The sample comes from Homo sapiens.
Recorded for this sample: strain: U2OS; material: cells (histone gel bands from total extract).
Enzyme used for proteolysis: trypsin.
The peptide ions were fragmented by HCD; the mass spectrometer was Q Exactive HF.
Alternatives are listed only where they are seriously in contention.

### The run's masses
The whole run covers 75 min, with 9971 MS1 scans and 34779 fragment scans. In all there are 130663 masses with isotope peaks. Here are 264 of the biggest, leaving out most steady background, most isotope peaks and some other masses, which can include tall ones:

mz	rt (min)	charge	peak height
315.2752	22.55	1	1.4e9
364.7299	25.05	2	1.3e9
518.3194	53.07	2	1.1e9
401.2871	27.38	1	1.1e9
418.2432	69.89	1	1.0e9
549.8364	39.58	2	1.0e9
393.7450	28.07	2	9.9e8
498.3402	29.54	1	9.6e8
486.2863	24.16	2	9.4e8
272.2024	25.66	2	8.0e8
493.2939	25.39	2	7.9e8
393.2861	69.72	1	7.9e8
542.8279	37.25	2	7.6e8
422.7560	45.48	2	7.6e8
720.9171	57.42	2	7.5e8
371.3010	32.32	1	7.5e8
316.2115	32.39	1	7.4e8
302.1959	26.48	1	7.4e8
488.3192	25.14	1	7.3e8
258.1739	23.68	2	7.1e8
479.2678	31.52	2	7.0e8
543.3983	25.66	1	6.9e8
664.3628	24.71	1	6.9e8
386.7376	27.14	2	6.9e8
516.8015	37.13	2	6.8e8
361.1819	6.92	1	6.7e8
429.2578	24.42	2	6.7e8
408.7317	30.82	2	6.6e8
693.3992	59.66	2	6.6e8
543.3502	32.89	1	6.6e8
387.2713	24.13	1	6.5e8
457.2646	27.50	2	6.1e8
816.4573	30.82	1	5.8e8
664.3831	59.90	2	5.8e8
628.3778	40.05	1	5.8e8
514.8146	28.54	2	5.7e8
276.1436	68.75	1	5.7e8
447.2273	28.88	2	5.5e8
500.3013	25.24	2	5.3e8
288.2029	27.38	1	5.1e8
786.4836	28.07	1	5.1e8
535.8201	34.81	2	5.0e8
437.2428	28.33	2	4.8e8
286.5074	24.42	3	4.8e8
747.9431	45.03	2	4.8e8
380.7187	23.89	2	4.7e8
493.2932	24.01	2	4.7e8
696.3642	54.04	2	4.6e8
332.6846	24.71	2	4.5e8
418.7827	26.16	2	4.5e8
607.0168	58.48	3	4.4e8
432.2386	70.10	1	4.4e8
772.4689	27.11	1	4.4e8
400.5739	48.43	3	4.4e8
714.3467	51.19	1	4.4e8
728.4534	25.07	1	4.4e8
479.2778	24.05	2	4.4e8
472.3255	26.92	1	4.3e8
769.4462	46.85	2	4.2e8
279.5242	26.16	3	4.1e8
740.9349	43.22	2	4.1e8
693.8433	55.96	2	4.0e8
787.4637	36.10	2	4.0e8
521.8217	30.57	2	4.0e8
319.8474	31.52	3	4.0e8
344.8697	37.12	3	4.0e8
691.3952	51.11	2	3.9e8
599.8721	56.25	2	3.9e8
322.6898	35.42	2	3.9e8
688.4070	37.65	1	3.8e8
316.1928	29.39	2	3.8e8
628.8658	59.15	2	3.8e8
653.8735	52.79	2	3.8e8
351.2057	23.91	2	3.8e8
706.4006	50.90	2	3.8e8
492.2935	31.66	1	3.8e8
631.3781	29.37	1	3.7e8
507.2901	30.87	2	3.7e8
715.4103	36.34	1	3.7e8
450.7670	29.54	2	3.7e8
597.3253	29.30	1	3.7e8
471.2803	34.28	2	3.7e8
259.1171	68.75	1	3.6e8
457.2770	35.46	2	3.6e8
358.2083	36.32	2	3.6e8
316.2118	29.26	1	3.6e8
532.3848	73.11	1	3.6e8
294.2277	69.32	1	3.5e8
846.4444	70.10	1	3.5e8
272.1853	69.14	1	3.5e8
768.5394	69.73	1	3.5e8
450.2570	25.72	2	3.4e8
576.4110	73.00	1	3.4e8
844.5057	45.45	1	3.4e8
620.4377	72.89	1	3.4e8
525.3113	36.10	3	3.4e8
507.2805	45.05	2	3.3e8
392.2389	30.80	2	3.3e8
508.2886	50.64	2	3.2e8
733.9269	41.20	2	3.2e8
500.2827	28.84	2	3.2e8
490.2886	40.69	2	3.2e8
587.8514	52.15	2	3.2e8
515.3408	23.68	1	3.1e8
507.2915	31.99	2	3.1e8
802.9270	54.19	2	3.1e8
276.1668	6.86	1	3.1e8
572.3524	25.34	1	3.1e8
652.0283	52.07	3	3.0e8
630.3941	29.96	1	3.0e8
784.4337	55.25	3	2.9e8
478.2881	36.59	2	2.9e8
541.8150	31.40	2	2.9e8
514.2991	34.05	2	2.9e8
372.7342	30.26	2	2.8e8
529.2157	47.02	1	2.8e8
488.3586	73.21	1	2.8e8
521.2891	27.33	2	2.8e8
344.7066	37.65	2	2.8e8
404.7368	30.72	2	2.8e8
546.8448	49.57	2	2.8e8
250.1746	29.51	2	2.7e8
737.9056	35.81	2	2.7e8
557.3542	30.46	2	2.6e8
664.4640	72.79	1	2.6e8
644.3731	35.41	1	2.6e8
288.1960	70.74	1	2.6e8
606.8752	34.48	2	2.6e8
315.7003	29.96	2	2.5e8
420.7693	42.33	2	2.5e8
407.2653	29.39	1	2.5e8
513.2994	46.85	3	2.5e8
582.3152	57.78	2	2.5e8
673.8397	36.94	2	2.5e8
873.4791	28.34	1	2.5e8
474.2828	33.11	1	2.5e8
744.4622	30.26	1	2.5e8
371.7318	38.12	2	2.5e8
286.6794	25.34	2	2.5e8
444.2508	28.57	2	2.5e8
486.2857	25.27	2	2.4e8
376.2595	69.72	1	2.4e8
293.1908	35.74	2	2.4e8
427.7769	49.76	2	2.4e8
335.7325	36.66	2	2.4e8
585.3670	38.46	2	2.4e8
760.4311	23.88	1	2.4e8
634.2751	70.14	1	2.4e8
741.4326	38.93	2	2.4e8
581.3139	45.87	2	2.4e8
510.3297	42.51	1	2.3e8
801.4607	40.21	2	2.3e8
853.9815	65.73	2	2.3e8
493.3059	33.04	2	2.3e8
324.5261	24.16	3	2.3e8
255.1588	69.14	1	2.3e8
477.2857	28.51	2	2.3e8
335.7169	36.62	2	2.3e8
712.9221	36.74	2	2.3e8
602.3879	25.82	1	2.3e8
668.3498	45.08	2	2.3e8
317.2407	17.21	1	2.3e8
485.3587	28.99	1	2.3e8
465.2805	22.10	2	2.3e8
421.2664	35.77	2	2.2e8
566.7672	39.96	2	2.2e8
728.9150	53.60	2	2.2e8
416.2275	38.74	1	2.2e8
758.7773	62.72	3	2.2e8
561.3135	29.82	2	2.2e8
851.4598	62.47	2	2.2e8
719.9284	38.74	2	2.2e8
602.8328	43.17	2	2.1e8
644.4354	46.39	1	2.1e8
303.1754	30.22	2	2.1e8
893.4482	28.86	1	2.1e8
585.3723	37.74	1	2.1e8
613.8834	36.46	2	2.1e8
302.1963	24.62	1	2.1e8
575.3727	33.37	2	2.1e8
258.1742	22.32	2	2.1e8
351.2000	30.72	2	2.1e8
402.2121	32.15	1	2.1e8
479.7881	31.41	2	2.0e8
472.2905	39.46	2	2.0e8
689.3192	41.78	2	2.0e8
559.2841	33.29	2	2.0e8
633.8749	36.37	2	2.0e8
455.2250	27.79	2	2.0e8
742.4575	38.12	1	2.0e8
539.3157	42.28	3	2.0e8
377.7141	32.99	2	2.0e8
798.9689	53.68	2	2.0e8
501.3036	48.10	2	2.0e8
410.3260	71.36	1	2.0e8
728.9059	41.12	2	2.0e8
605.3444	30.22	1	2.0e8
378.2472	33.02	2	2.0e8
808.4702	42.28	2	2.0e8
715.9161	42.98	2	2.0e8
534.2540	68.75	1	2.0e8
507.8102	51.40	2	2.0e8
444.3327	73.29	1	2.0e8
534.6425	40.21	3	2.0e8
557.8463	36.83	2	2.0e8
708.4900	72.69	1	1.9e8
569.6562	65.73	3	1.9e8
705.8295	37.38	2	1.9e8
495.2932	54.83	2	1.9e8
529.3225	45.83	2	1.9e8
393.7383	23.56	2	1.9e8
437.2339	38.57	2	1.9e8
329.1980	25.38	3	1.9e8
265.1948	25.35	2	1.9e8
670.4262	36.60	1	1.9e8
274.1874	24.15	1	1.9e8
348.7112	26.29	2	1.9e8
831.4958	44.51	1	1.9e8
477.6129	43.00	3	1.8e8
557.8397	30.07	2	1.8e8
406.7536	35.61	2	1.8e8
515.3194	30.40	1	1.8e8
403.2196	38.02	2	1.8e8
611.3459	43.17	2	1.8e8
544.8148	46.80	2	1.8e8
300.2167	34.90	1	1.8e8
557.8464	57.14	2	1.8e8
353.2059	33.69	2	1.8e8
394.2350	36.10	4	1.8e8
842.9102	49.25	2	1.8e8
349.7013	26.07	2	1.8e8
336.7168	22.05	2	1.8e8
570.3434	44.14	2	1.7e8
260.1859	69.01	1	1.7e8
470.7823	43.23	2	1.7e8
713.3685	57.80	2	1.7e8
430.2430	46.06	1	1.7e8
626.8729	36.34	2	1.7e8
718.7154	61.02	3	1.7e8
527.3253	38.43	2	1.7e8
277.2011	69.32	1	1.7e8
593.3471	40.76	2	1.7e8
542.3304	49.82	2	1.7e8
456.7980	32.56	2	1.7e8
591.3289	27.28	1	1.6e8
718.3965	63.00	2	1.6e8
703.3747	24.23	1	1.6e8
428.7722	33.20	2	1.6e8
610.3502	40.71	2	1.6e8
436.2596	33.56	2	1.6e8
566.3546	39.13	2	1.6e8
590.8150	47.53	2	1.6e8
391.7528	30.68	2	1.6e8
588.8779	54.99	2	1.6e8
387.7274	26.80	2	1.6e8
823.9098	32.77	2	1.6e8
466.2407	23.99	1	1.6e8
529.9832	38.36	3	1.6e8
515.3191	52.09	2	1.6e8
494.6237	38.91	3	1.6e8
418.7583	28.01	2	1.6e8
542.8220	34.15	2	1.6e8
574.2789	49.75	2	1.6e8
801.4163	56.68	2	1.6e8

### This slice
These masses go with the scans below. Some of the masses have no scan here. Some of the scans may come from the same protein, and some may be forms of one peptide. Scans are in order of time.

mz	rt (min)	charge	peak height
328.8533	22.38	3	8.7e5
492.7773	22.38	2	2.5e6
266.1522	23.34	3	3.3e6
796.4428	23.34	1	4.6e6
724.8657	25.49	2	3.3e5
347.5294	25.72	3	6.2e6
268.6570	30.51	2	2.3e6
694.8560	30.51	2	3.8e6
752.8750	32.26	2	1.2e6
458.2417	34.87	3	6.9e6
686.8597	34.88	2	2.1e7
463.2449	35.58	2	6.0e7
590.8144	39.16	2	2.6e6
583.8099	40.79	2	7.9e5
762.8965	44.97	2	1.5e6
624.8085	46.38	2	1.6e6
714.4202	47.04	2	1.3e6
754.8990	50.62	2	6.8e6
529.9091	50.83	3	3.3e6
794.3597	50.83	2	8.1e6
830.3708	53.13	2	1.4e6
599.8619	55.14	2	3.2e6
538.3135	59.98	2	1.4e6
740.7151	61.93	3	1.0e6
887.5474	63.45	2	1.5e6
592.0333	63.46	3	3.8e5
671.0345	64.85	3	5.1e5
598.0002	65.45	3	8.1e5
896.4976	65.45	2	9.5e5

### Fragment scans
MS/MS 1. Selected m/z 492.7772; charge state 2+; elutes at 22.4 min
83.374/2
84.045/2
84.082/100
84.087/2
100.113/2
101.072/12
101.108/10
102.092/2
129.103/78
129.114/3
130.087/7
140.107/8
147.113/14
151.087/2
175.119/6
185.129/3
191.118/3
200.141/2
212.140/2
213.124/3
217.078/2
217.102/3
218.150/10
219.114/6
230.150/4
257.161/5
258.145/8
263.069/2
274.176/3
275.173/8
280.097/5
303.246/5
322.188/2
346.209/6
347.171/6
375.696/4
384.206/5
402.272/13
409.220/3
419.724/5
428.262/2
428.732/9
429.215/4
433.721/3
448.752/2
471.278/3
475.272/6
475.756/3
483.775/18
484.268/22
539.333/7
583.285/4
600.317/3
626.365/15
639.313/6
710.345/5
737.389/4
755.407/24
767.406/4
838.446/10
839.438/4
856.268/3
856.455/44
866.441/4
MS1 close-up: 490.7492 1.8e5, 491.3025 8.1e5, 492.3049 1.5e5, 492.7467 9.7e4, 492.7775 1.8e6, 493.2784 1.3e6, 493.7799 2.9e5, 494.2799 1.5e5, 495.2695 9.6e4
Rank 1: KTESHK(prop)AK (prob. 0.90)
Assignments: Imm-E-H2O (84.045), Imm-K-NH3 (84.082), a_1 (101.108), y_1-H2O (129.103), y_1-NH3 (130.087), y_1 (147.113), y_2-H2O (200.141), b_2-H2O (212.140), b_2-NH3 (213.124), y_2 (218.150), b_2 (230.150), internal-HK(prop) (322.188), b_6-NH3^2 (375.696), b_6^2 (384.206), y_3 (402.272), internal-SHK(prop) (409.220), b_7^2 (419.724), y_7^2 (428.732), parent-H2O^2 (483.775), parent-NH3^2 (484.268), y_4 (539.333), b_5 (583.285), y_5 (626.365), y_6-H2O (737.389), y_6 (755.407), b_6 (767.406), b_7 (838.446), y_7 (856.455)

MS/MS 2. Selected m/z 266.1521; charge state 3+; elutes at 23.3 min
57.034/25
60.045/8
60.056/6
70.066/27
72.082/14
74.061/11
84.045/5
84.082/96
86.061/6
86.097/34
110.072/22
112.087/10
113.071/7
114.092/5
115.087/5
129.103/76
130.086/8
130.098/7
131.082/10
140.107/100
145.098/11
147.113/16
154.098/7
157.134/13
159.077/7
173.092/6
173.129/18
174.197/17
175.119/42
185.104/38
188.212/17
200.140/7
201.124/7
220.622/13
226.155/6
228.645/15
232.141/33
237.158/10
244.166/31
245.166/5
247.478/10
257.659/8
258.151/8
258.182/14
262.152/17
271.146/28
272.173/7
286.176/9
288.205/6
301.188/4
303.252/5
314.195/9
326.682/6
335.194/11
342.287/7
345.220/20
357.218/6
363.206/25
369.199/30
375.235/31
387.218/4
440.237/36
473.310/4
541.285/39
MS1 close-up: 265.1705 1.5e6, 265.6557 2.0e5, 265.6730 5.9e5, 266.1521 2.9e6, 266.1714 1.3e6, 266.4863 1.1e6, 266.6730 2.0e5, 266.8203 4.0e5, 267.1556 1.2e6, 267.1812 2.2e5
Rank 1: AK(prop)TAHGR (prob. 0.90)
Assignments: Imm-T (74.061), Imm-H (110.072), Imm-R-NH3 (112.087), y_1 (175.119), y_3^2 (185.104), y_4^2 (220.622), y_2 (232.141), y_5^2 (271.146), y_6^2 (363.206), y_3 (369.199), y_4 (440.237), y_5 (541.285)

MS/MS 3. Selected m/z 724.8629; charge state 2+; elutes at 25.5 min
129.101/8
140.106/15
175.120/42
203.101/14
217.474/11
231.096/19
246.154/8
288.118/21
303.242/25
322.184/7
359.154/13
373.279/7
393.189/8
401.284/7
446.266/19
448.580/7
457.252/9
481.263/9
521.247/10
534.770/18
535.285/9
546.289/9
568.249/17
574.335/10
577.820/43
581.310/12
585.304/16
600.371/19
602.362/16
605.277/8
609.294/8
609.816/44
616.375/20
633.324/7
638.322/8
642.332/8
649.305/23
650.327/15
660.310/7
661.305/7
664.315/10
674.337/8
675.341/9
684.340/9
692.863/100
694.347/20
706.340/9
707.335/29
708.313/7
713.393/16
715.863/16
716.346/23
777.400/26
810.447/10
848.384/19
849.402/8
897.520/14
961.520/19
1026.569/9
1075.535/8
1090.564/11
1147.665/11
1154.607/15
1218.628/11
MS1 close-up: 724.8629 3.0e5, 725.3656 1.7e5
Rank 1: TEGAEK(prop)KQQM(ox)AR (prob. 0.90)
Assignments: y_1 (175.120), a_2 (203.101), b_2 (231.096), y_2 (246.154), b_3 (288.118), b_4 (359.154), y_3 (393.189), y_4-CH4SO (457.252), y_7^2 (481.263), y_4 (521.247), y_9^2 (581.310), y_5-CH4SO (585.304), y_10^2 (609.816), y_11-CH4SO^2 (642.332), y_5 (649.305), y_11^2 (674.337), parent-CH4SO^2 (692.863), parent-NH3^2 (716.346), y_6 (777.400), y_7-CH4SO (897.520), y_7 (961.520), y_8-CH4SO (1026.569), y_8 (1090.564), y_10 (1218.628)

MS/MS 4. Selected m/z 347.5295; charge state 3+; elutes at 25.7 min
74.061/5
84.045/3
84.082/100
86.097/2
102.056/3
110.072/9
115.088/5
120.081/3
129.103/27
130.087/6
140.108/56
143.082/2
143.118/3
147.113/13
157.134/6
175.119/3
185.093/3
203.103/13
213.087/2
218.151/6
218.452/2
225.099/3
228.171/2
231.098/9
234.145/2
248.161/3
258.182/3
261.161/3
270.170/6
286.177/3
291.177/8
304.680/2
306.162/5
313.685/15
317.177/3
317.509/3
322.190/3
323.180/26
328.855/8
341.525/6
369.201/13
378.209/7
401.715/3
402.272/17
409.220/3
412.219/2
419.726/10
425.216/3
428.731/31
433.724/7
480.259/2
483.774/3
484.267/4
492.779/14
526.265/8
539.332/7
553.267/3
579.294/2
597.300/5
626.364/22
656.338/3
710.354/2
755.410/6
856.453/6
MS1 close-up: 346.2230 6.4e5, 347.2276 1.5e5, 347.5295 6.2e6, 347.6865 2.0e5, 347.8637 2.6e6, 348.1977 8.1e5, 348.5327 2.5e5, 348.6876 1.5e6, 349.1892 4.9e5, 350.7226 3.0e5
Against scan 1, the neutral mass is about 56.03 Da heavier. Recurring here: scan 1's y_1, y_2, y_3, y_4, y_5, y_6, y_7 and y_7^2. Moved by the same mass, divided by the ion's charge: that scan's b_2 to 286.177, b_6^2 to 412.219.
Rank 1: K(prop)TESHK(prop)AK (prob. 0.80); or (prop)-KTESHK(prop)AK (prob. 0.05)
Assignments under the best match: y_1^2 (74.061), Imm-E-H2O (84.045), Imm-K-NH3 (84.082), Imm-E (102.056), Imm-H (110.072), y_1-H2O (129.103), y_1-NH3 (130.087), y_1 (147.113), a_1 (157.134), y_2 (218.151), a_2 (258.182), y_4^2 (270.170), b_2 (286.177), y_5-H2O^2 (304.680), y_5^2 (313.685), parent-H2O^3 (341.525), y_6-H2O^2 (369.201), y_6^2 (378.209), y_3 (402.272), internal-SHK(prop) (409.220), b_6^2 (412.219), y_7-H2O^2 (419.726), y_7^2 (428.731), internal-SHK(prop)A (480.259), y_4 (539.332), y_5 (626.364), y_6 (755.410), y_7 (856.453)

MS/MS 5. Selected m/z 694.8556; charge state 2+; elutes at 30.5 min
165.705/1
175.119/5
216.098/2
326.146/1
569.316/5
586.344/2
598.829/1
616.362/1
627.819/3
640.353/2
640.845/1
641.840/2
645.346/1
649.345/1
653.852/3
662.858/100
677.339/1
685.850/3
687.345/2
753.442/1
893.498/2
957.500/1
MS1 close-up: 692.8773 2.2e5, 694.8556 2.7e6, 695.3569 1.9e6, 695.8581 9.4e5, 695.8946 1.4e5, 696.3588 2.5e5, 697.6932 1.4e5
Rank 1: GASQAGM(ox)LAPGTRR (prob. 0.60)
Assignments: y_1 (175.119), b_3 (216.098), b_4-H2O (326.146), y_5-NH3 (569.316), y_5 (586.344), y_6-NH3 (640.353), parent-CH4SO^2 (662.858), parent-H2O^2 (685.850), y_7-NH3 (753.442), y_9-NH3 (957.500)

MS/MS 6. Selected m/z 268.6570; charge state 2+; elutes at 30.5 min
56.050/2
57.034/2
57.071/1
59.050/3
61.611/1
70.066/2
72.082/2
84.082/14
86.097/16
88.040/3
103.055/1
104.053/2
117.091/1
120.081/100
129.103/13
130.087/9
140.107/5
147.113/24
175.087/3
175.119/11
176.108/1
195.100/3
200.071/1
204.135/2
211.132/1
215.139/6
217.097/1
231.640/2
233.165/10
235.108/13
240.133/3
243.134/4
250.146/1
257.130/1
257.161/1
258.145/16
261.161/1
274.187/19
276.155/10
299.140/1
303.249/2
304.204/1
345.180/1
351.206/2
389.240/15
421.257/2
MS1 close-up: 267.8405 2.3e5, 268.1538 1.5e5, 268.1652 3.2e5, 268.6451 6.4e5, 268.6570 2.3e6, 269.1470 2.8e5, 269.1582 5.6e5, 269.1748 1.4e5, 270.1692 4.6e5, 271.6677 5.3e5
Rank 1: unidentified

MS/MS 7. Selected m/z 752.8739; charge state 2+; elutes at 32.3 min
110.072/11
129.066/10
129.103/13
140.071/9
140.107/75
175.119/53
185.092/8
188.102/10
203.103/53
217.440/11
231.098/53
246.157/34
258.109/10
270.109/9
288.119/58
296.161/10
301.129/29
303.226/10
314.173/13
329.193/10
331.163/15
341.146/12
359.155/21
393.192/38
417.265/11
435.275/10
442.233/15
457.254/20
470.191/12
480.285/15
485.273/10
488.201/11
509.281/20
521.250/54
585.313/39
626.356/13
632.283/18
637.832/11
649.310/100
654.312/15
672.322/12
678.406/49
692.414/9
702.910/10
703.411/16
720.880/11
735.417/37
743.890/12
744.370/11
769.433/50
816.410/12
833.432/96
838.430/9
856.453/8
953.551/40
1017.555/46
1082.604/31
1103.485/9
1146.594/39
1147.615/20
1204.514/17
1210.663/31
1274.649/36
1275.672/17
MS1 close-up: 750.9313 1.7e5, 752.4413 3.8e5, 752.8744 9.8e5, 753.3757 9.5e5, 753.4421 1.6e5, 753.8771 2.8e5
Relative to scan 3, the neutral mass is about 56.02 Da heavier. Shared peaks include that scan's b_2, b_3, b_4, y_1, y_2, y_3, y_4 and y_5. Moved by the same mass, divided by the ion's charge: scan 3's y_6 to 833.432, y_7 to 1017.555, y_7^2 to 509.281, y_8 to 1146.594, y_10 to 1274.649.
Rank 1: TEGAEK(prop)K(prop)QQM(ox)AR (prob. 0.90)
Assignments: internal-GA (129.066), y_1 (175.119), a_2 (203.103), b_2 (231.098), y_2 (246.157), internal-EGA (258.109), b_3-H2O (270.109), b_3 (288.119), internal-EK(prop)-H2O (296.161), internal-EK(prop) (314.173), y_3-CH4SO (329.193), a_4 (331.163), b_4-H2O (341.146), b_4 (359.155), y_3 (393.192), internal-GAEK(prop) (442.233), y_4-CH4SO (457.254), b_5-H2O (470.191), b_5 (488.201), y_7^2 (509.281), y_4 (521.250), y_5-CH4SO (585.313), internal-EK(prop)K(prop)Q (626.356), y_5-NH3 (632.283), y_10^2 (637.832), y_5 (649.310), b_6-H2O (654.312), b_6 (672.322), parent-CH4SO^2 (720.880), parent-NH3^2 (744.370), y_6-CH4SO (769.433), y_6-NH3 (816.410), y_6 (833.432), b_7-H2O (838.430), y_7-CH4SO (953.551), y_7 (1017.555), y_8-CH4SO (1082.604), y_8 (1146.594), y_10-CH4SO (1210.663), y_10 (1274.649)

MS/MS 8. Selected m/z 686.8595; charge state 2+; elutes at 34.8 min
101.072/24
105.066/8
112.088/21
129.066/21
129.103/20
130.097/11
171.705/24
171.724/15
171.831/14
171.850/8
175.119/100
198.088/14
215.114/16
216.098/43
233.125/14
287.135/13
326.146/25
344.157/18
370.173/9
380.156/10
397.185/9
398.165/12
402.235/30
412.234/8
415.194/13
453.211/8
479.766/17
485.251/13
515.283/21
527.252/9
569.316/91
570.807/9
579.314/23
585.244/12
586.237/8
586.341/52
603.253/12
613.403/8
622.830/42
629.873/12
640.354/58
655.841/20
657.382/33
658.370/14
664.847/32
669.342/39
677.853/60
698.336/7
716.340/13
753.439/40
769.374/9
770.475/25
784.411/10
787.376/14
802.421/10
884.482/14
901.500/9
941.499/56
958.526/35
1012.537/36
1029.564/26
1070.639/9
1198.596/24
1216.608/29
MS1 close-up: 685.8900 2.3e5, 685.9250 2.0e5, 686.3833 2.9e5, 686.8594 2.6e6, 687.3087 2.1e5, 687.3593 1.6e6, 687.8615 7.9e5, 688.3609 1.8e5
Rank 1: GASQAGMLAPGTRR (prob. 0.99)
Assignments: a_2 (101.072), Imm-R-NH3 (112.088), b_2 (129.066), y_1 (175.119), b_3-H2O (198.088), b_3 (216.098), internal-ASQ (287.135), b_4-H2O (326.146), b_4 (344.157), b_5-H2O (397.185), b_5-NH3 (398.165), internal-PGTR (412.234), b_5 (415.194), y_9^2 (479.766), y_10^2 (515.283), y_5-NH3 (569.316), y_11-NH3^2 (570.807), y_11^2 (579.314), b_7-H2O (585.244), y_5 (586.341), b_7 (603.253), y_12^2 (622.830), y_6-NH3 (640.354), y_6 (657.382), parent-H2O^2 (677.853), b_8-H2O (698.336), b_8 (716.340), y_7-NH3 (753.439), b_9-H2O (769.374), b_9 (787.376), y_8-NH3 (884.482), y_8 (901.500), y_9-NH3 (941.499), y_9 (958.526), y_10-NH3 (1012.537), y_10 (1029.564), b_13 (1198.596)

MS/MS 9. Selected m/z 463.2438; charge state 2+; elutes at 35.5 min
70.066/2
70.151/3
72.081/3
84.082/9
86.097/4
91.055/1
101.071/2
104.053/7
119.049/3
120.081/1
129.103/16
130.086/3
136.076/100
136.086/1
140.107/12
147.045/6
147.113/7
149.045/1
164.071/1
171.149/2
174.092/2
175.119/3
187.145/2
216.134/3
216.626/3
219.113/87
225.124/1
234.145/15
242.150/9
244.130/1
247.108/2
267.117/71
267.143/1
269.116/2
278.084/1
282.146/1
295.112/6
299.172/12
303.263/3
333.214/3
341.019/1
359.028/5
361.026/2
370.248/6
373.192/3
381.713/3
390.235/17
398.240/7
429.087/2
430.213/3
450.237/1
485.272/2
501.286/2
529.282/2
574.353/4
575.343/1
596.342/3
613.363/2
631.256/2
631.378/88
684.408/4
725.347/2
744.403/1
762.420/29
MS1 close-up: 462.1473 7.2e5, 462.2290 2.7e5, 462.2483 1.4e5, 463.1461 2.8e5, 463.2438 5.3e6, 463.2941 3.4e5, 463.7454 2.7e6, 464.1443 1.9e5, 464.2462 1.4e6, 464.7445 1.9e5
Rank 1: YMGK(prop)GVSK (prob. 0.90)
Assignments: Imm-V (72.081), Imm-K-NH3 (84.082), Imm-M (104.053), y_1-H2O (129.103), y_1-NH3 (130.086), Imm-Y (136.076), y_1 (147.113), y_2-H2O (216.134), y_2 (234.145), internal-GK(prop) (242.150), internal-GVS (244.130), a_2 (267.117), b_2 (295.112), internal-GK(prop)G (299.172), y_3 (333.214), internal-MGK(prop) (373.192), y_7^2 (381.713), y_4 (390.235), internal-GK(prop)GV (398.240), internal-MGK(prop)G (430.213), y_5 (574.353), y_6-H2O (613.363), y_6 (631.378), y_7-H2O (744.403), y_7 (762.420)

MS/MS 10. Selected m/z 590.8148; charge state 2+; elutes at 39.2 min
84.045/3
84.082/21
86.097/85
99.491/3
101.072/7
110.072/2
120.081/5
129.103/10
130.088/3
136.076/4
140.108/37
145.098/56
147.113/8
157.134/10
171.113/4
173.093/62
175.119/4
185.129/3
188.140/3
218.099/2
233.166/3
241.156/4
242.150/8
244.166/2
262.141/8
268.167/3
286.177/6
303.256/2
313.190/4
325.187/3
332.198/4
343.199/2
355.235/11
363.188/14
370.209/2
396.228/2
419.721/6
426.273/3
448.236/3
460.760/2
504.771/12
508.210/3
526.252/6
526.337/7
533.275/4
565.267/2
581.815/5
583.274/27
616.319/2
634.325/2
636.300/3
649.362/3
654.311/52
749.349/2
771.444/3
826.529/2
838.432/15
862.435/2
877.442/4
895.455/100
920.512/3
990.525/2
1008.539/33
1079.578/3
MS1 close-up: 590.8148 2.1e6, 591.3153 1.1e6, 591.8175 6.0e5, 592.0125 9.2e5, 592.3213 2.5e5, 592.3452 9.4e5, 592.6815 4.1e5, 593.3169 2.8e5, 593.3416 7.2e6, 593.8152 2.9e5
Rank 1: TAIGK(prop)AGYTDK (prob. 0.90)
Assignments: Imm-K-NH3 (84.082), Imm-L/I (86.097), y_1-H2O (129.103), y_1-NH3 (130.088), Imm-Y (136.076), a_2 (145.098), y_1 (147.113), internal-AI-CO (157.134), internal-IG (171.113), b_2 (173.093), internal-AI (185.129), internal-GK(prop) (242.150), y_2 (262.141), b_3-H2O (268.167), b_3 (286.177), internal-GK(prop)A (313.190), b_4-H2O (325.187), b_4 (343.199), internal-IGK(prop) (355.235), y_3 (363.188), internal-GK(prop)AG (370.209), y_7^2 (419.721), internal-AIGK(prop) (426.273), y_8^2 (448.236), y_9^2 (504.771), y_4 (526.252), y_5-H2O (565.267), parent-H2O^2 (581.815), y_5 (583.274), y_6-H2O (636.300), y_6 (654.311), y_7 (838.432), y_8-H2O (877.442), y_8 (895.455), y_9-H2O (990.525), y_9 (1008.539), y_10 (1079.578)

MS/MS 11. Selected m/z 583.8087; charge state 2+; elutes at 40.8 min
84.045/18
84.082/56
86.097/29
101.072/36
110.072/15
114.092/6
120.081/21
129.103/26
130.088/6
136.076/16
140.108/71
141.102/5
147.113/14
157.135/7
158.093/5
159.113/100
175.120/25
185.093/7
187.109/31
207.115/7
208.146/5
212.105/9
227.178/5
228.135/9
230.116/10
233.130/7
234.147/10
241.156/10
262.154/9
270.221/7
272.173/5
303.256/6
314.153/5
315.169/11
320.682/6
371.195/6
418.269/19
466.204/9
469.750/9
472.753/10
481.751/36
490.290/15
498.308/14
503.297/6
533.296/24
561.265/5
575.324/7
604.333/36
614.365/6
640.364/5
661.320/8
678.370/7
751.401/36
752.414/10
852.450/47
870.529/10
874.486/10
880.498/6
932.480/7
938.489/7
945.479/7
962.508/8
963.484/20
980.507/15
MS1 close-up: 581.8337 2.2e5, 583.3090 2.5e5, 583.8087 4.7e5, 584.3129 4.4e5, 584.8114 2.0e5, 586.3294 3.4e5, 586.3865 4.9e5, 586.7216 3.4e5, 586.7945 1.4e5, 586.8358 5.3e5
Rank 1: SVQTFADK(prop)SK (prob. 0.90)
Assignments: Imm-Q-NH3 (84.045), Imm-K-NH3 (84.082), Imm-Q (101.072), Imm-F (120.081), y_1-H2O (129.103), y_1-NH3 (130.088), y_1 (147.113), a_2 (159.113), b_2 (187.109), internal-QT-H2O (212.105), internal-VQ (228.135), internal-QT (230.116), y_2 (234.147), b_3 (315.169), internal-ADK(prop) (371.195), y_3 (418.269), y_8-H2O^2 (481.751), y_4 (533.296), y_5 (604.333), y_6 (751.401), y_7 (852.450), y_8-H2O (962.508), y_8-NH3 (963.484), y_8 (980.507)

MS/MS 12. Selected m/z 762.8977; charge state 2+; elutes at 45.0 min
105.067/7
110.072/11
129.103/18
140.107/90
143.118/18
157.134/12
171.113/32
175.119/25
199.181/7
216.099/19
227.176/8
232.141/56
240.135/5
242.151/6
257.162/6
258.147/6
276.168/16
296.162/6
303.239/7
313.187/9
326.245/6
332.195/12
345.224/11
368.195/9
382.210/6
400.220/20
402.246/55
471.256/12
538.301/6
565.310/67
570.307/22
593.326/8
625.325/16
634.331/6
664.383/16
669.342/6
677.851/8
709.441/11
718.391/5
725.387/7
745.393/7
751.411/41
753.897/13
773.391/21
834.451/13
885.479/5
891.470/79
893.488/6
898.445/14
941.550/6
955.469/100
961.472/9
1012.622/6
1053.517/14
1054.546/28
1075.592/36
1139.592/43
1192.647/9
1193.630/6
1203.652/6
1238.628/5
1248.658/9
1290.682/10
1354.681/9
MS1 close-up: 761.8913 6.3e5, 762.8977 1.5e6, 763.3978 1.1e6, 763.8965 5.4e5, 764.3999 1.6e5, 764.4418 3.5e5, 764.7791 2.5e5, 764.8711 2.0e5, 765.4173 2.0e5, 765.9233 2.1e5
Rank 1: VASQK(prop)GM(ox)SVYGLGR (prob. 0.90)
Assignments: a_2 (143.118), b_2 (171.113), y_1 (175.119), internal-SQ (216.099), y_2 (232.141), b_3-H2O (240.135), internal-K(prop)G (242.151), b_3 (258.147), internal-QK(prop) (313.187), y_3 (345.224), b_4-H2O (368.195), internal-SQK(prop)-H2O (382.210), internal-SQK(prop) (400.220), y_4 (402.246), internal-ASQK(prop) (471.256), y_5 (565.310), y_11-H2O^2 (625.325), y_11^2 (634.331), y_6 (664.383), y_12^2 (677.851), y_7 (751.411), parent-H2O^2 (753.897), y_8-CH4SO (834.451), y_9-CH4SO (891.470), y_8 (898.445), y_9 (955.469), y_10-CH4SO (1075.592), y_10 (1139.592), y_11-CH4SO (1203.652), y_12-CH4SO (1290.682), y_12 (1354.681)

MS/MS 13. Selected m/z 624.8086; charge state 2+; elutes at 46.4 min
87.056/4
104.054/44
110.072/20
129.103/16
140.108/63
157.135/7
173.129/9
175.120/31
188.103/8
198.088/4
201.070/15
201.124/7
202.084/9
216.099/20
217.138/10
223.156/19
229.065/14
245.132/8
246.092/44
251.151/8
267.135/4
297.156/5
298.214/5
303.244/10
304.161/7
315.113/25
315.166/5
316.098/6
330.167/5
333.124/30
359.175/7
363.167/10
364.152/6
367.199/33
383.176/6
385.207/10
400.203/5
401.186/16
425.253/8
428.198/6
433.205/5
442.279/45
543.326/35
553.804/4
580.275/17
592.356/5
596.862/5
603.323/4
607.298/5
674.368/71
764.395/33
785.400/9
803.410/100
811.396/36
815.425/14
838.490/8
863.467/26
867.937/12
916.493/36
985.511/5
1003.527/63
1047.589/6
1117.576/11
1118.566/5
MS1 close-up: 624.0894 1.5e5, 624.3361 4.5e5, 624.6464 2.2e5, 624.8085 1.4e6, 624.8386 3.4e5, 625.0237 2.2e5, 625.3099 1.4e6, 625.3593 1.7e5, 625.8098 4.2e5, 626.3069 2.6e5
Rank 1: MNSLEMTPAVR (prob. 0.99)
Assignments: Imm-N (87.056), Imm-M (104.054), internal-SL-CO (173.129), y_1 (175.120), internal-SL (201.124), internal-NS (202.084), b_2-NH3 (229.065), b_2 (246.092), internal-NSL-H2O (297.156), b_3-H2O (315.113), internal-NSL (315.166), b_3-NH3 (316.098), internal-SLE (330.167), b_3 (333.124), internal-MTPA (401.186), y_4-NH3 (425.253), b_4-H2O (428.198), y_4 (442.279), y_5 (543.326), y_6 (674.368), y_7-H2O (785.400), y_7 (803.410), y_8 (916.493), y_9-H2O (985.511), y_9 (1003.527), y_10 (1117.576)

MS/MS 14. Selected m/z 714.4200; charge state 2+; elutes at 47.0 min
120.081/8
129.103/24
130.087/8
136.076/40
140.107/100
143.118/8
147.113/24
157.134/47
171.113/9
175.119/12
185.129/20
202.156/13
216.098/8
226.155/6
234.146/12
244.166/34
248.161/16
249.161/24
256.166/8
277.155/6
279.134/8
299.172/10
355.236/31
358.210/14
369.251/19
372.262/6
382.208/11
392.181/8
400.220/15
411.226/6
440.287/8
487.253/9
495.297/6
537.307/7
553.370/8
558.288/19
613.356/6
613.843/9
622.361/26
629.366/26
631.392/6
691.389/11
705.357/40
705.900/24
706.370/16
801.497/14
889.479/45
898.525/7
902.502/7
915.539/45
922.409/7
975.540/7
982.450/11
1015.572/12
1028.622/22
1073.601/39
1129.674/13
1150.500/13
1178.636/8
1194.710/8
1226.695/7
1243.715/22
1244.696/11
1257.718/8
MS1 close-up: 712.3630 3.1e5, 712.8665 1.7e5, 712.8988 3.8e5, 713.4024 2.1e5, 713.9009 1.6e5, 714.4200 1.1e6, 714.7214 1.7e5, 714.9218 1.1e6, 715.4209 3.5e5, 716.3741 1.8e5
Rank 1: AINTLNGLRLQSK (prob. 0.99)
Assignments: y_1-H2O (129.103), y_1-NH3 (130.087), y_1 (147.113), a_2 (157.134), b_2 (185.129), y_2 (234.146), b_3 (299.172), b_4-H2O (382.208), b_4 (400.220), b_5-H2O (495.297), y_11-H2O^2 (613.356), y_11-NH3^2 (613.843), y_11^2 (622.361), y_5 (631.392), y_7 (801.497), y_8 (915.539), y_9 (1028.622), y_10 (1129.674), y_11-NH3 (1226.695), y_11 (1243.715)

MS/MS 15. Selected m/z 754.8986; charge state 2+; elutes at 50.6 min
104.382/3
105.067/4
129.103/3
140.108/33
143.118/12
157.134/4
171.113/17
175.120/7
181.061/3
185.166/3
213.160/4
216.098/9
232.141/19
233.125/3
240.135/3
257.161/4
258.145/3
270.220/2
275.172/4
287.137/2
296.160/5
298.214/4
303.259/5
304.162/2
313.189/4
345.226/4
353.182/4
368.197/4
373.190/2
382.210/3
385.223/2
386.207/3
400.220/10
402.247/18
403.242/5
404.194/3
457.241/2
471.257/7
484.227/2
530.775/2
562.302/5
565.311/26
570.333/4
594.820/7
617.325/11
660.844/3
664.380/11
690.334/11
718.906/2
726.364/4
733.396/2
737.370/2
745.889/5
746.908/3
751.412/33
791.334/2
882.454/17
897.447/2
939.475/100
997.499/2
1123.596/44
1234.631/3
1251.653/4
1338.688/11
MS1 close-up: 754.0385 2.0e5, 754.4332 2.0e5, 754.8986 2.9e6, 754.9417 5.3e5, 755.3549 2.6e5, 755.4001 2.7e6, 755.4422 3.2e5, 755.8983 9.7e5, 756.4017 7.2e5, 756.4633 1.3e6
Against scan 12, the neutral mass is about 16.00 Da lighter. The peaks in common include scan 12's b_3, y_1, y_2, y_3, y_4, y_5, y_6 and y_7. Moved by the same mass: that scan's y_8 to 882.454, y_9 to 939.475, y_10 to 1123.596, y_12 to 1338.688.
Rank 1: VASQK(prop)GMSVYGLGR (prob. 0.90)
Assignments: a_2 (143.118), b_2 (171.113), y_1 (175.120), internal-SQ (216.098), y_2 (232.141), b_3-H2O (240.135), b_3 (258.145), internal-ASQ (287.137), internal-QK(prop) (313.189), y_3 (345.226), b_4-H2O (368.197), internal-K(prop)GM (373.190), internal-SQK(prop)-H2O (382.210), y_4-NH3 (385.223), b_4 (386.207), internal-SQK(prop) (400.220), y_4 (402.247), internal-SQK(prop)G (457.241), internal-ASQK(prop) (471.257), y_10^2 (562.302), y_5 (565.311), y_11-H2O^2 (617.325), y_12-H2O^2 (660.844), y_6 (664.380), y_7-H2O (733.396), parent-H2O^2 (745.889), y_7 (751.412), y_8 (882.454), y_9 (939.475), y_10 (1123.596), y_11-NH3 (1234.631), y_11 (1251.653), y_12 (1338.688)

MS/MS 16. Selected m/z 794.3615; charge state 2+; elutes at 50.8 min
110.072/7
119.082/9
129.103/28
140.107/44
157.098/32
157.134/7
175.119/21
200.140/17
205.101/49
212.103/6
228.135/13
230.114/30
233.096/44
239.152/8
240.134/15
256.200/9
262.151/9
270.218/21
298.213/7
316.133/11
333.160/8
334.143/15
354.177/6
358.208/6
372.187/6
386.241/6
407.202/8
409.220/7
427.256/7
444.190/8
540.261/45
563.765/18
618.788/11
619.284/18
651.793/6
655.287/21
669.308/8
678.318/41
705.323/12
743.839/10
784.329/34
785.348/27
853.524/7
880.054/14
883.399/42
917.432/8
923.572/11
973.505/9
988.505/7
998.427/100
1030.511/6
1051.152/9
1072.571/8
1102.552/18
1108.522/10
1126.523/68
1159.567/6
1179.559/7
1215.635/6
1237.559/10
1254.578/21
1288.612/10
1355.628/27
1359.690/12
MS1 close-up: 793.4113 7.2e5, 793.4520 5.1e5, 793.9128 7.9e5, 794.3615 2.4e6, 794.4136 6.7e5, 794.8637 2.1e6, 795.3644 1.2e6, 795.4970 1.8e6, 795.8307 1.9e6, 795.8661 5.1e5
Rank 1: TMTQKDVEDMFSR (prob. 0.99)
Assignments: y_1 (175.119), a_2 (205.101), internal-TQ-H2O (212.103), internal-TQ (230.114), b_2 (233.096), y_2 (262.151), b_3-H2O (316.133), b_3 (334.143), internal-TQK (358.208), internal-QKD (372.187), y_3 (409.220), b_4-H2O (444.190), y_4 (540.261), y_9^2 (563.765), y_10-H2O^2 (618.788), y_10-NH3^2 (619.284), y_5 (655.287), y_11-H2O^2 (669.308), y_11^2 (678.318), b_6 (705.323), y_12^2 (743.839), y_6 (784.329), y_7 (883.399), y_8 (998.427), y_9 (1126.523), y_10-NH3 (1237.559), y_10 (1254.578), y_11 (1355.628)

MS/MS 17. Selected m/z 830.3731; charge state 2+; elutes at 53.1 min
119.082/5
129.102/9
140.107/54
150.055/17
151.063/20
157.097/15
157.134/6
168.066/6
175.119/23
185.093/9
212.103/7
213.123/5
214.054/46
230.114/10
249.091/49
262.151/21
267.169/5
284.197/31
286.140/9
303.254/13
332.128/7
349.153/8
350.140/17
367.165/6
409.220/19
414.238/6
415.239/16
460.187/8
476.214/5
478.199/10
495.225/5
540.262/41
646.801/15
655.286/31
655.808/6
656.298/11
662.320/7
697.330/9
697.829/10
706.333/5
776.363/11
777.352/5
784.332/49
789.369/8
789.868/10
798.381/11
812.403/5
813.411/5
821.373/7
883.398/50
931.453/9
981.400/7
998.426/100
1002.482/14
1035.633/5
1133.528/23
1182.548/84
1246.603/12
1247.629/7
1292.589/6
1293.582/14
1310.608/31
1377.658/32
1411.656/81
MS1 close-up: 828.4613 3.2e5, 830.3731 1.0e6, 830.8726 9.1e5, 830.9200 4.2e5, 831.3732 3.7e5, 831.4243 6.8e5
Against scan 16, this peptide measures about 72.02 Da heavier. Recurring here: scan 16's y_1, y_2, y_3, y_4, y_5, y_6, y_7 and y_8. Moved by the same mass: scan 16's b_6 to 777.352.
Rank 1: TM(ox)TQK(prop)DVEDMFSR (prob. 0.90)
Assignments: y_1 (175.119), b_2-CH4SO (185.093), internal-TQ-H2O (212.103), internal-TQ (230.114), b_2 (249.091), y_2 (262.151), b_3-CH4SO (286.140), b_3-H2O (332.128), b_3 (350.140), y_3 (409.220), internal-TQK(prop) (414.238), b_4-H2O (460.187), b_4 (478.199), y_4 (540.262), y_10-H2O^2 (646.801), y_5 (655.286), y_10^2 (655.808), b_5 (662.320), y_11-H2O^2 (697.330), y_11-H2O^2 M+1 (697.829), y_11^2 (706.333), b_6 (777.352), y_6 (784.332), parent-H2O^2 (821.373), y_7 (883.398), y_8-NH3 (981.400), y_8 (998.426), y_9 (1182.548), y_10-H2O (1292.589), y_10-NH3 (1293.582), y_10 (1310.608), y_11 (1411.656)

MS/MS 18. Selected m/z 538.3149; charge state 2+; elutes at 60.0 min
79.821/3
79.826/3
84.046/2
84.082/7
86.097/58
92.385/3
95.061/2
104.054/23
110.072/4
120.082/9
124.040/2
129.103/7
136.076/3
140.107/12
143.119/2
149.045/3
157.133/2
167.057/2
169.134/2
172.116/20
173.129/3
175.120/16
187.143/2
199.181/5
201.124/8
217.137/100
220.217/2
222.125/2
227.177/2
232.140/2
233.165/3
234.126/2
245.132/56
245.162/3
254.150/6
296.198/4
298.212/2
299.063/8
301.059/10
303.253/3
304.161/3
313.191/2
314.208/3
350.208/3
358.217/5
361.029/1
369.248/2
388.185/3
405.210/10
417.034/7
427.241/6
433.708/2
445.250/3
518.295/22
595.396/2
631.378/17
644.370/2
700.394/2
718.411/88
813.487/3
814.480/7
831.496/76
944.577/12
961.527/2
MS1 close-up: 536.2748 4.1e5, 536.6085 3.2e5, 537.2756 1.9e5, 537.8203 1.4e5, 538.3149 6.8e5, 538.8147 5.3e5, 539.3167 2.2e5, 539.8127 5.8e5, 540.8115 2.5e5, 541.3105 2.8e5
Rank 1: MLISILTER (prob. 0.99)
Assignments: Imm-E-H2O (84.046), Imm-L/I (86.097), Imm-M (104.054), internal-IS-CO (173.129), y_1 (175.120), internal-LI-CO (199.181), internal-IS (201.124), a_2 (217.137), internal-LI (227.177), b_2 (245.132), internal-LIS-H2O (296.198), y_2 (304.161), internal-LIS (314.208), b_3 (358.217), y_3-NH3 (388.185), y_3 (405.210), b_4-H2O (427.241), b_4 (445.250), y_4 (518.295), y_5 (631.378), y_6-H2O (700.394), y_6 (718.411), y_7-H2O (813.487), y_7 (831.496), y_8 (944.577)

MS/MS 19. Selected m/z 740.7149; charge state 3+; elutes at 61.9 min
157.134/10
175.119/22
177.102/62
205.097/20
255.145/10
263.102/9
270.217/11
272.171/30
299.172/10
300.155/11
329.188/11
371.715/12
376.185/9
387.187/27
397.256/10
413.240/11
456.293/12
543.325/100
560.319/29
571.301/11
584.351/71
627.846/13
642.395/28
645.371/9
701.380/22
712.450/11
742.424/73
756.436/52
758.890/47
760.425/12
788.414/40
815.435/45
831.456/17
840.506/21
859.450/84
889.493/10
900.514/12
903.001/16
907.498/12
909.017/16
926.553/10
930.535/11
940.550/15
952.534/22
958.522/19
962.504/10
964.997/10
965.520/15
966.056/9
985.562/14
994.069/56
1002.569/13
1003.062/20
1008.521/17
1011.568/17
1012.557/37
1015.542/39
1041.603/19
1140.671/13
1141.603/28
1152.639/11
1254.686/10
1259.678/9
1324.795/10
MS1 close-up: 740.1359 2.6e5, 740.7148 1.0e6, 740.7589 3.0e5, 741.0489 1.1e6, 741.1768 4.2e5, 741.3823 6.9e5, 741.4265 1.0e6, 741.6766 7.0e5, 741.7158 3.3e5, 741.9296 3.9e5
Rank 1: GFSDK(prop)LDFLEGDQKPLAQR (prob. 0.90)
Assignments: y_1 (175.119), a_2 (177.102), b_2 (205.097), internal-LEG (300.155), internal-LDF (376.185), internal-SDK(prop) (387.187), internal-DK(prop)L (413.240), y_10^2 (571.301), y_5 (584.351), y_11^2 (627.846), y_12^2 (701.380), y_6 (712.450), y_13^2 (758.890), y_14^2 (815.435), y_7 (840.506), y_15^2 (907.498), y_16^2 (964.997), y_17^2 (1008.521), y_9 (1012.557), y_10 (1141.603), y_11 (1254.686)

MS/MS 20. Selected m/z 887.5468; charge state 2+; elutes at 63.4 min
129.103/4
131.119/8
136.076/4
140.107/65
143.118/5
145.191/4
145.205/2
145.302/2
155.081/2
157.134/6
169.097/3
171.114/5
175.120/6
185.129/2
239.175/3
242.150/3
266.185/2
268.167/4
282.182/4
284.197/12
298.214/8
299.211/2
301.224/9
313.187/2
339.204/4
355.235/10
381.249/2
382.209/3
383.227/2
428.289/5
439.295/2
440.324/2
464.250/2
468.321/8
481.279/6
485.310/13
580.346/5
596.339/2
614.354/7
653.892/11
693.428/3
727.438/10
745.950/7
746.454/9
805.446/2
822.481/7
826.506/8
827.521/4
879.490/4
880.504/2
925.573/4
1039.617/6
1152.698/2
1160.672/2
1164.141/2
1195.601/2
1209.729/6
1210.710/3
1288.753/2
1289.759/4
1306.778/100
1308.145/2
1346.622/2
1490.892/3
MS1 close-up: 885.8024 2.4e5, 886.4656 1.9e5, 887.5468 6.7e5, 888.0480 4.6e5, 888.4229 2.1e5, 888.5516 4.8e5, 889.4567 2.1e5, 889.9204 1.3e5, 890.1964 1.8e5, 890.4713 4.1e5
Rank 1: GLLK(prop)PGLNVVLEGPK(prop)K (prob. 0.90)
Assignments: y_1-H2O (129.103), a_2 (143.118), internal-PG (155.081), b_2 (171.114), b_3-H2O (266.185), internal-PGL (268.167), internal-K(prop)P (282.182), b_3 (284.197), internal-LK(prop) (298.214), internal-NVV (313.187), internal-K(prop)PG (339.204), internal-PGLN (382.209), y_3 (428.289), a_4 (440.324), b_4 (468.321), internal-PGLNV (481.279), y_4 (485.310), internal-PGLNVV (580.346), y_5-H2O (596.339), y_5 (614.354), y_12^2 (653.892), y_6 (727.438), y_13^2 (745.950), y_13^2 M+1 (746.454), y_7 (826.506), y_8 (925.573), y_9 (1039.617), y_10 (1152.698), y_11 (1209.729), y_12-H2O (1288.753), y_12-H2O M+1 (1289.759), y_12 (1306.778), y_13 (1490.892)

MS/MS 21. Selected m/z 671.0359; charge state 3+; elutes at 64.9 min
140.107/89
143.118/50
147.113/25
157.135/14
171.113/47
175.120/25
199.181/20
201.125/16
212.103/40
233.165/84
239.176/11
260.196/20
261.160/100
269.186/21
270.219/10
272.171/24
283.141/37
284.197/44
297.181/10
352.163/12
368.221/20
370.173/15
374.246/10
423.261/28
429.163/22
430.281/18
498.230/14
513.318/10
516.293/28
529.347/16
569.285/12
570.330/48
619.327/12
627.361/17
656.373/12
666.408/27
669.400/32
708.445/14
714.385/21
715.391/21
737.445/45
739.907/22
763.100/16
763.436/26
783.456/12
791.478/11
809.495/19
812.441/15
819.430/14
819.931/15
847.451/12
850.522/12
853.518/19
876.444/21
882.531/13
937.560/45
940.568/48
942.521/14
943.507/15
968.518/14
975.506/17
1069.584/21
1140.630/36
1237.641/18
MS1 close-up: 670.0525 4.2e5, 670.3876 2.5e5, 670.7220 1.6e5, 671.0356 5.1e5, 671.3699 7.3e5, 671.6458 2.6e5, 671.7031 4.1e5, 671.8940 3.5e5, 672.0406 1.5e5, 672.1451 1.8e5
Rank 1: FLIPNASQAESK(prop)VFYLK (prob. 0.90)
Assignments: y_1 (147.113), a_2 (233.165), y_2 (260.196), b_2 (261.160), internal-PNA (283.141), internal-PNAS (370.173), b_3 (374.246), y_3 (423.261), internal-PNASQ (498.230), y_4 (570.330), b_6 (656.373), y_5 (669.400), y_14^2 (819.430), y_14^2 M+1 (819.931), y_6 (853.518), b_15^2 (876.444), y_7 (940.568), b_9 (942.521), y_8 (1069.584), y_9 (1140.630)

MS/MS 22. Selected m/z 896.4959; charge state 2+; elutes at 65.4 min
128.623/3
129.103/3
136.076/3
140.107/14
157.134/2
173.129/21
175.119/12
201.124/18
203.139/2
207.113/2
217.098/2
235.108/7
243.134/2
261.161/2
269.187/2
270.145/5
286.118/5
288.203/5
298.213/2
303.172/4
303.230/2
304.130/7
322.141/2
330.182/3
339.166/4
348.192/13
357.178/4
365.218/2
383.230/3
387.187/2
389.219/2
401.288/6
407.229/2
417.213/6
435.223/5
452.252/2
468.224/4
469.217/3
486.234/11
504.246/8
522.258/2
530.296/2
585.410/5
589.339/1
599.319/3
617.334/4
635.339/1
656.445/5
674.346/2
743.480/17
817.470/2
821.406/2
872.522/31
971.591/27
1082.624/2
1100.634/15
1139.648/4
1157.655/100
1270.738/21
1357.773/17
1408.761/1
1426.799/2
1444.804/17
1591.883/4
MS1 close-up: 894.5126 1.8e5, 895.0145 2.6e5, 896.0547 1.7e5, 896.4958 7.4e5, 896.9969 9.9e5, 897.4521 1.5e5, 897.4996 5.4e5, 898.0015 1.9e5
Rank 1: SLFSSIGEVESAK(prop)LIR (prob. 0.90)
Assignments: a_2 (173.129), y_1 (175.119), b_2 (201.124), internal-FS-CO (207.113), internal-FS-H2O (217.098), internal-FS (235.108), internal-LF (261.161), y_2 (288.203), internal-K(prop)L (298.213), internal-FSS-H2O (304.130), internal-FSS (322.141), b_3-H2O (330.182), b_3 (348.192), internal-SIGE (387.187), y_3 (401.288), a_4 (407.229), b_4-H2O (417.213), b_4 (435.223), b_5-H2O (504.246), b_5 (522.258), y_4 (585.410), b_6-H2O (617.334), b_6 (635.339), y_5 (656.445), b_7-H2O (674.346), y_6 (743.480), b_8 (821.406), y_7 (872.522), y_8 (971.591), y_9-H2O (1082.624), y_9 (1100.634), y_10-H2O (1139.648), y_10 (1157.655), y_11 (1270.738), y_12 (1357.773), y_13-H2O (1426.799), y_13 (1444.804), y_14 (1591.883)

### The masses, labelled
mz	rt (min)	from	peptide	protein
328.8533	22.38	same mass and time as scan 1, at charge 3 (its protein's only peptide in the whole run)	KTESHK(prop)AK	H2AC20 (rests on one peptide)
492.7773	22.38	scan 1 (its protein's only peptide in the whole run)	KTESHK(prop)AK	H2AC20 (rests on one peptide)
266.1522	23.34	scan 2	AK(prop)TAHGR	EBNA1BP2
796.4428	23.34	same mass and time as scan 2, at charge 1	AK(prop)TAHGR	EBNA1BP2
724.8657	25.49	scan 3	TEGAEK(prop)KQQM(ox)AR	YWHAZ
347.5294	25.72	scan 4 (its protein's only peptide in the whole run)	K(prop)TESHK(prop)AK (site uncertain)	H2AC20 (rests on one peptide)
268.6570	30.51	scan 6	unknown	-
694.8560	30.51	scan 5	GASQAGM(ox)LAPGTRR (uncertain)	CNN3, if the peptide is right
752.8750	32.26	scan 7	TEGAEK(prop)K(prop)QQM(ox)AR	YWHAZ
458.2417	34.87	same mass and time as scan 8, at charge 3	GASQAGMLAPGTRR	CNN3
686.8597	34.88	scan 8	GASQAGMLAPGTRR	CNN3
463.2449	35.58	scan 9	YMGK(prop)GVSK	ENO1
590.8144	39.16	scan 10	TAIGK(prop)AGYTDK	ENO1
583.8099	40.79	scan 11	SVQTFADK(prop)SK	CAPZB
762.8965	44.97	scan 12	VASQK(prop)GM(ox)SVYGLGR	CNN3
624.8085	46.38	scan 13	MNSLEMTPAVR	HMOX1
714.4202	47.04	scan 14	AINTLNGLRLQSK	ELAVL1
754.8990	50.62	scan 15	VASQK(prop)GMSVYGLGR	CNN3
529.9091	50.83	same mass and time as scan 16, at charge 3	TMTQKDVEDMFSR	ELAVL1
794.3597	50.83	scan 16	TMTQKDVEDMFSR	ELAVL1
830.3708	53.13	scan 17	TM(ox)TQK(prop)DVEDMFSR	ELAVL1
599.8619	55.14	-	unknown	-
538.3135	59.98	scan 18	MLISILTER	ANXA3
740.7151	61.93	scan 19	GFSDK(prop)LDFLEGDQKPLAQR	EBNA1BP2
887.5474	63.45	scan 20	GLLK(prop)PGLNVVLEGPK(prop)K	EBNA1BP2
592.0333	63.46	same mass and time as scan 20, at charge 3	GLLK(prop)PGLNVVLEGPK(prop)K	EBNA1BP2
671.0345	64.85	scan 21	FLIPNASQAESK(prop)VFYLK	YWHAZ
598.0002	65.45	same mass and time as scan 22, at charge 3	SLFSSIGEVESAK(prop)LIR	ELAVL1
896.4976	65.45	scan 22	SLFSSIGEVESAK(prop)LIR	ELAVL1

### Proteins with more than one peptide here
- Scans 2, 19 and 20: 3 peptides of Probable rRNA-processing protein EBP2 (EBNA1BP2, Q99848). These scans cover residues 30-45, 205-223 and 273-279 of its 306 residues.
- Scans 3, 7 and 21: 2 peptides of 14-3-3 protein zeta/delta (YWHAZ, P63104). These scans cover residues 69-80 and 104-120 of its 245 residues.
- Scans 8, 12 and 15: 2 peptides of Calponin-3 (CNN3, Q15417). These scans cover residues 213-226 and 252-265 of its 329 residues. Scan 5 may belong here too.
- Scans 9 and 10: 2 peptides of Alpha-enolase (ENO1, P06733). These scans cover residues 57-64 and 229-239 of its 434 residues.
- Scans 14, 16, 17 and 22: 3 peptides of ELAV-like protein 1 (ELAVL1, Q15717). These scans cover residues 38-53, 77-89 and 116-128 of its 326 residues.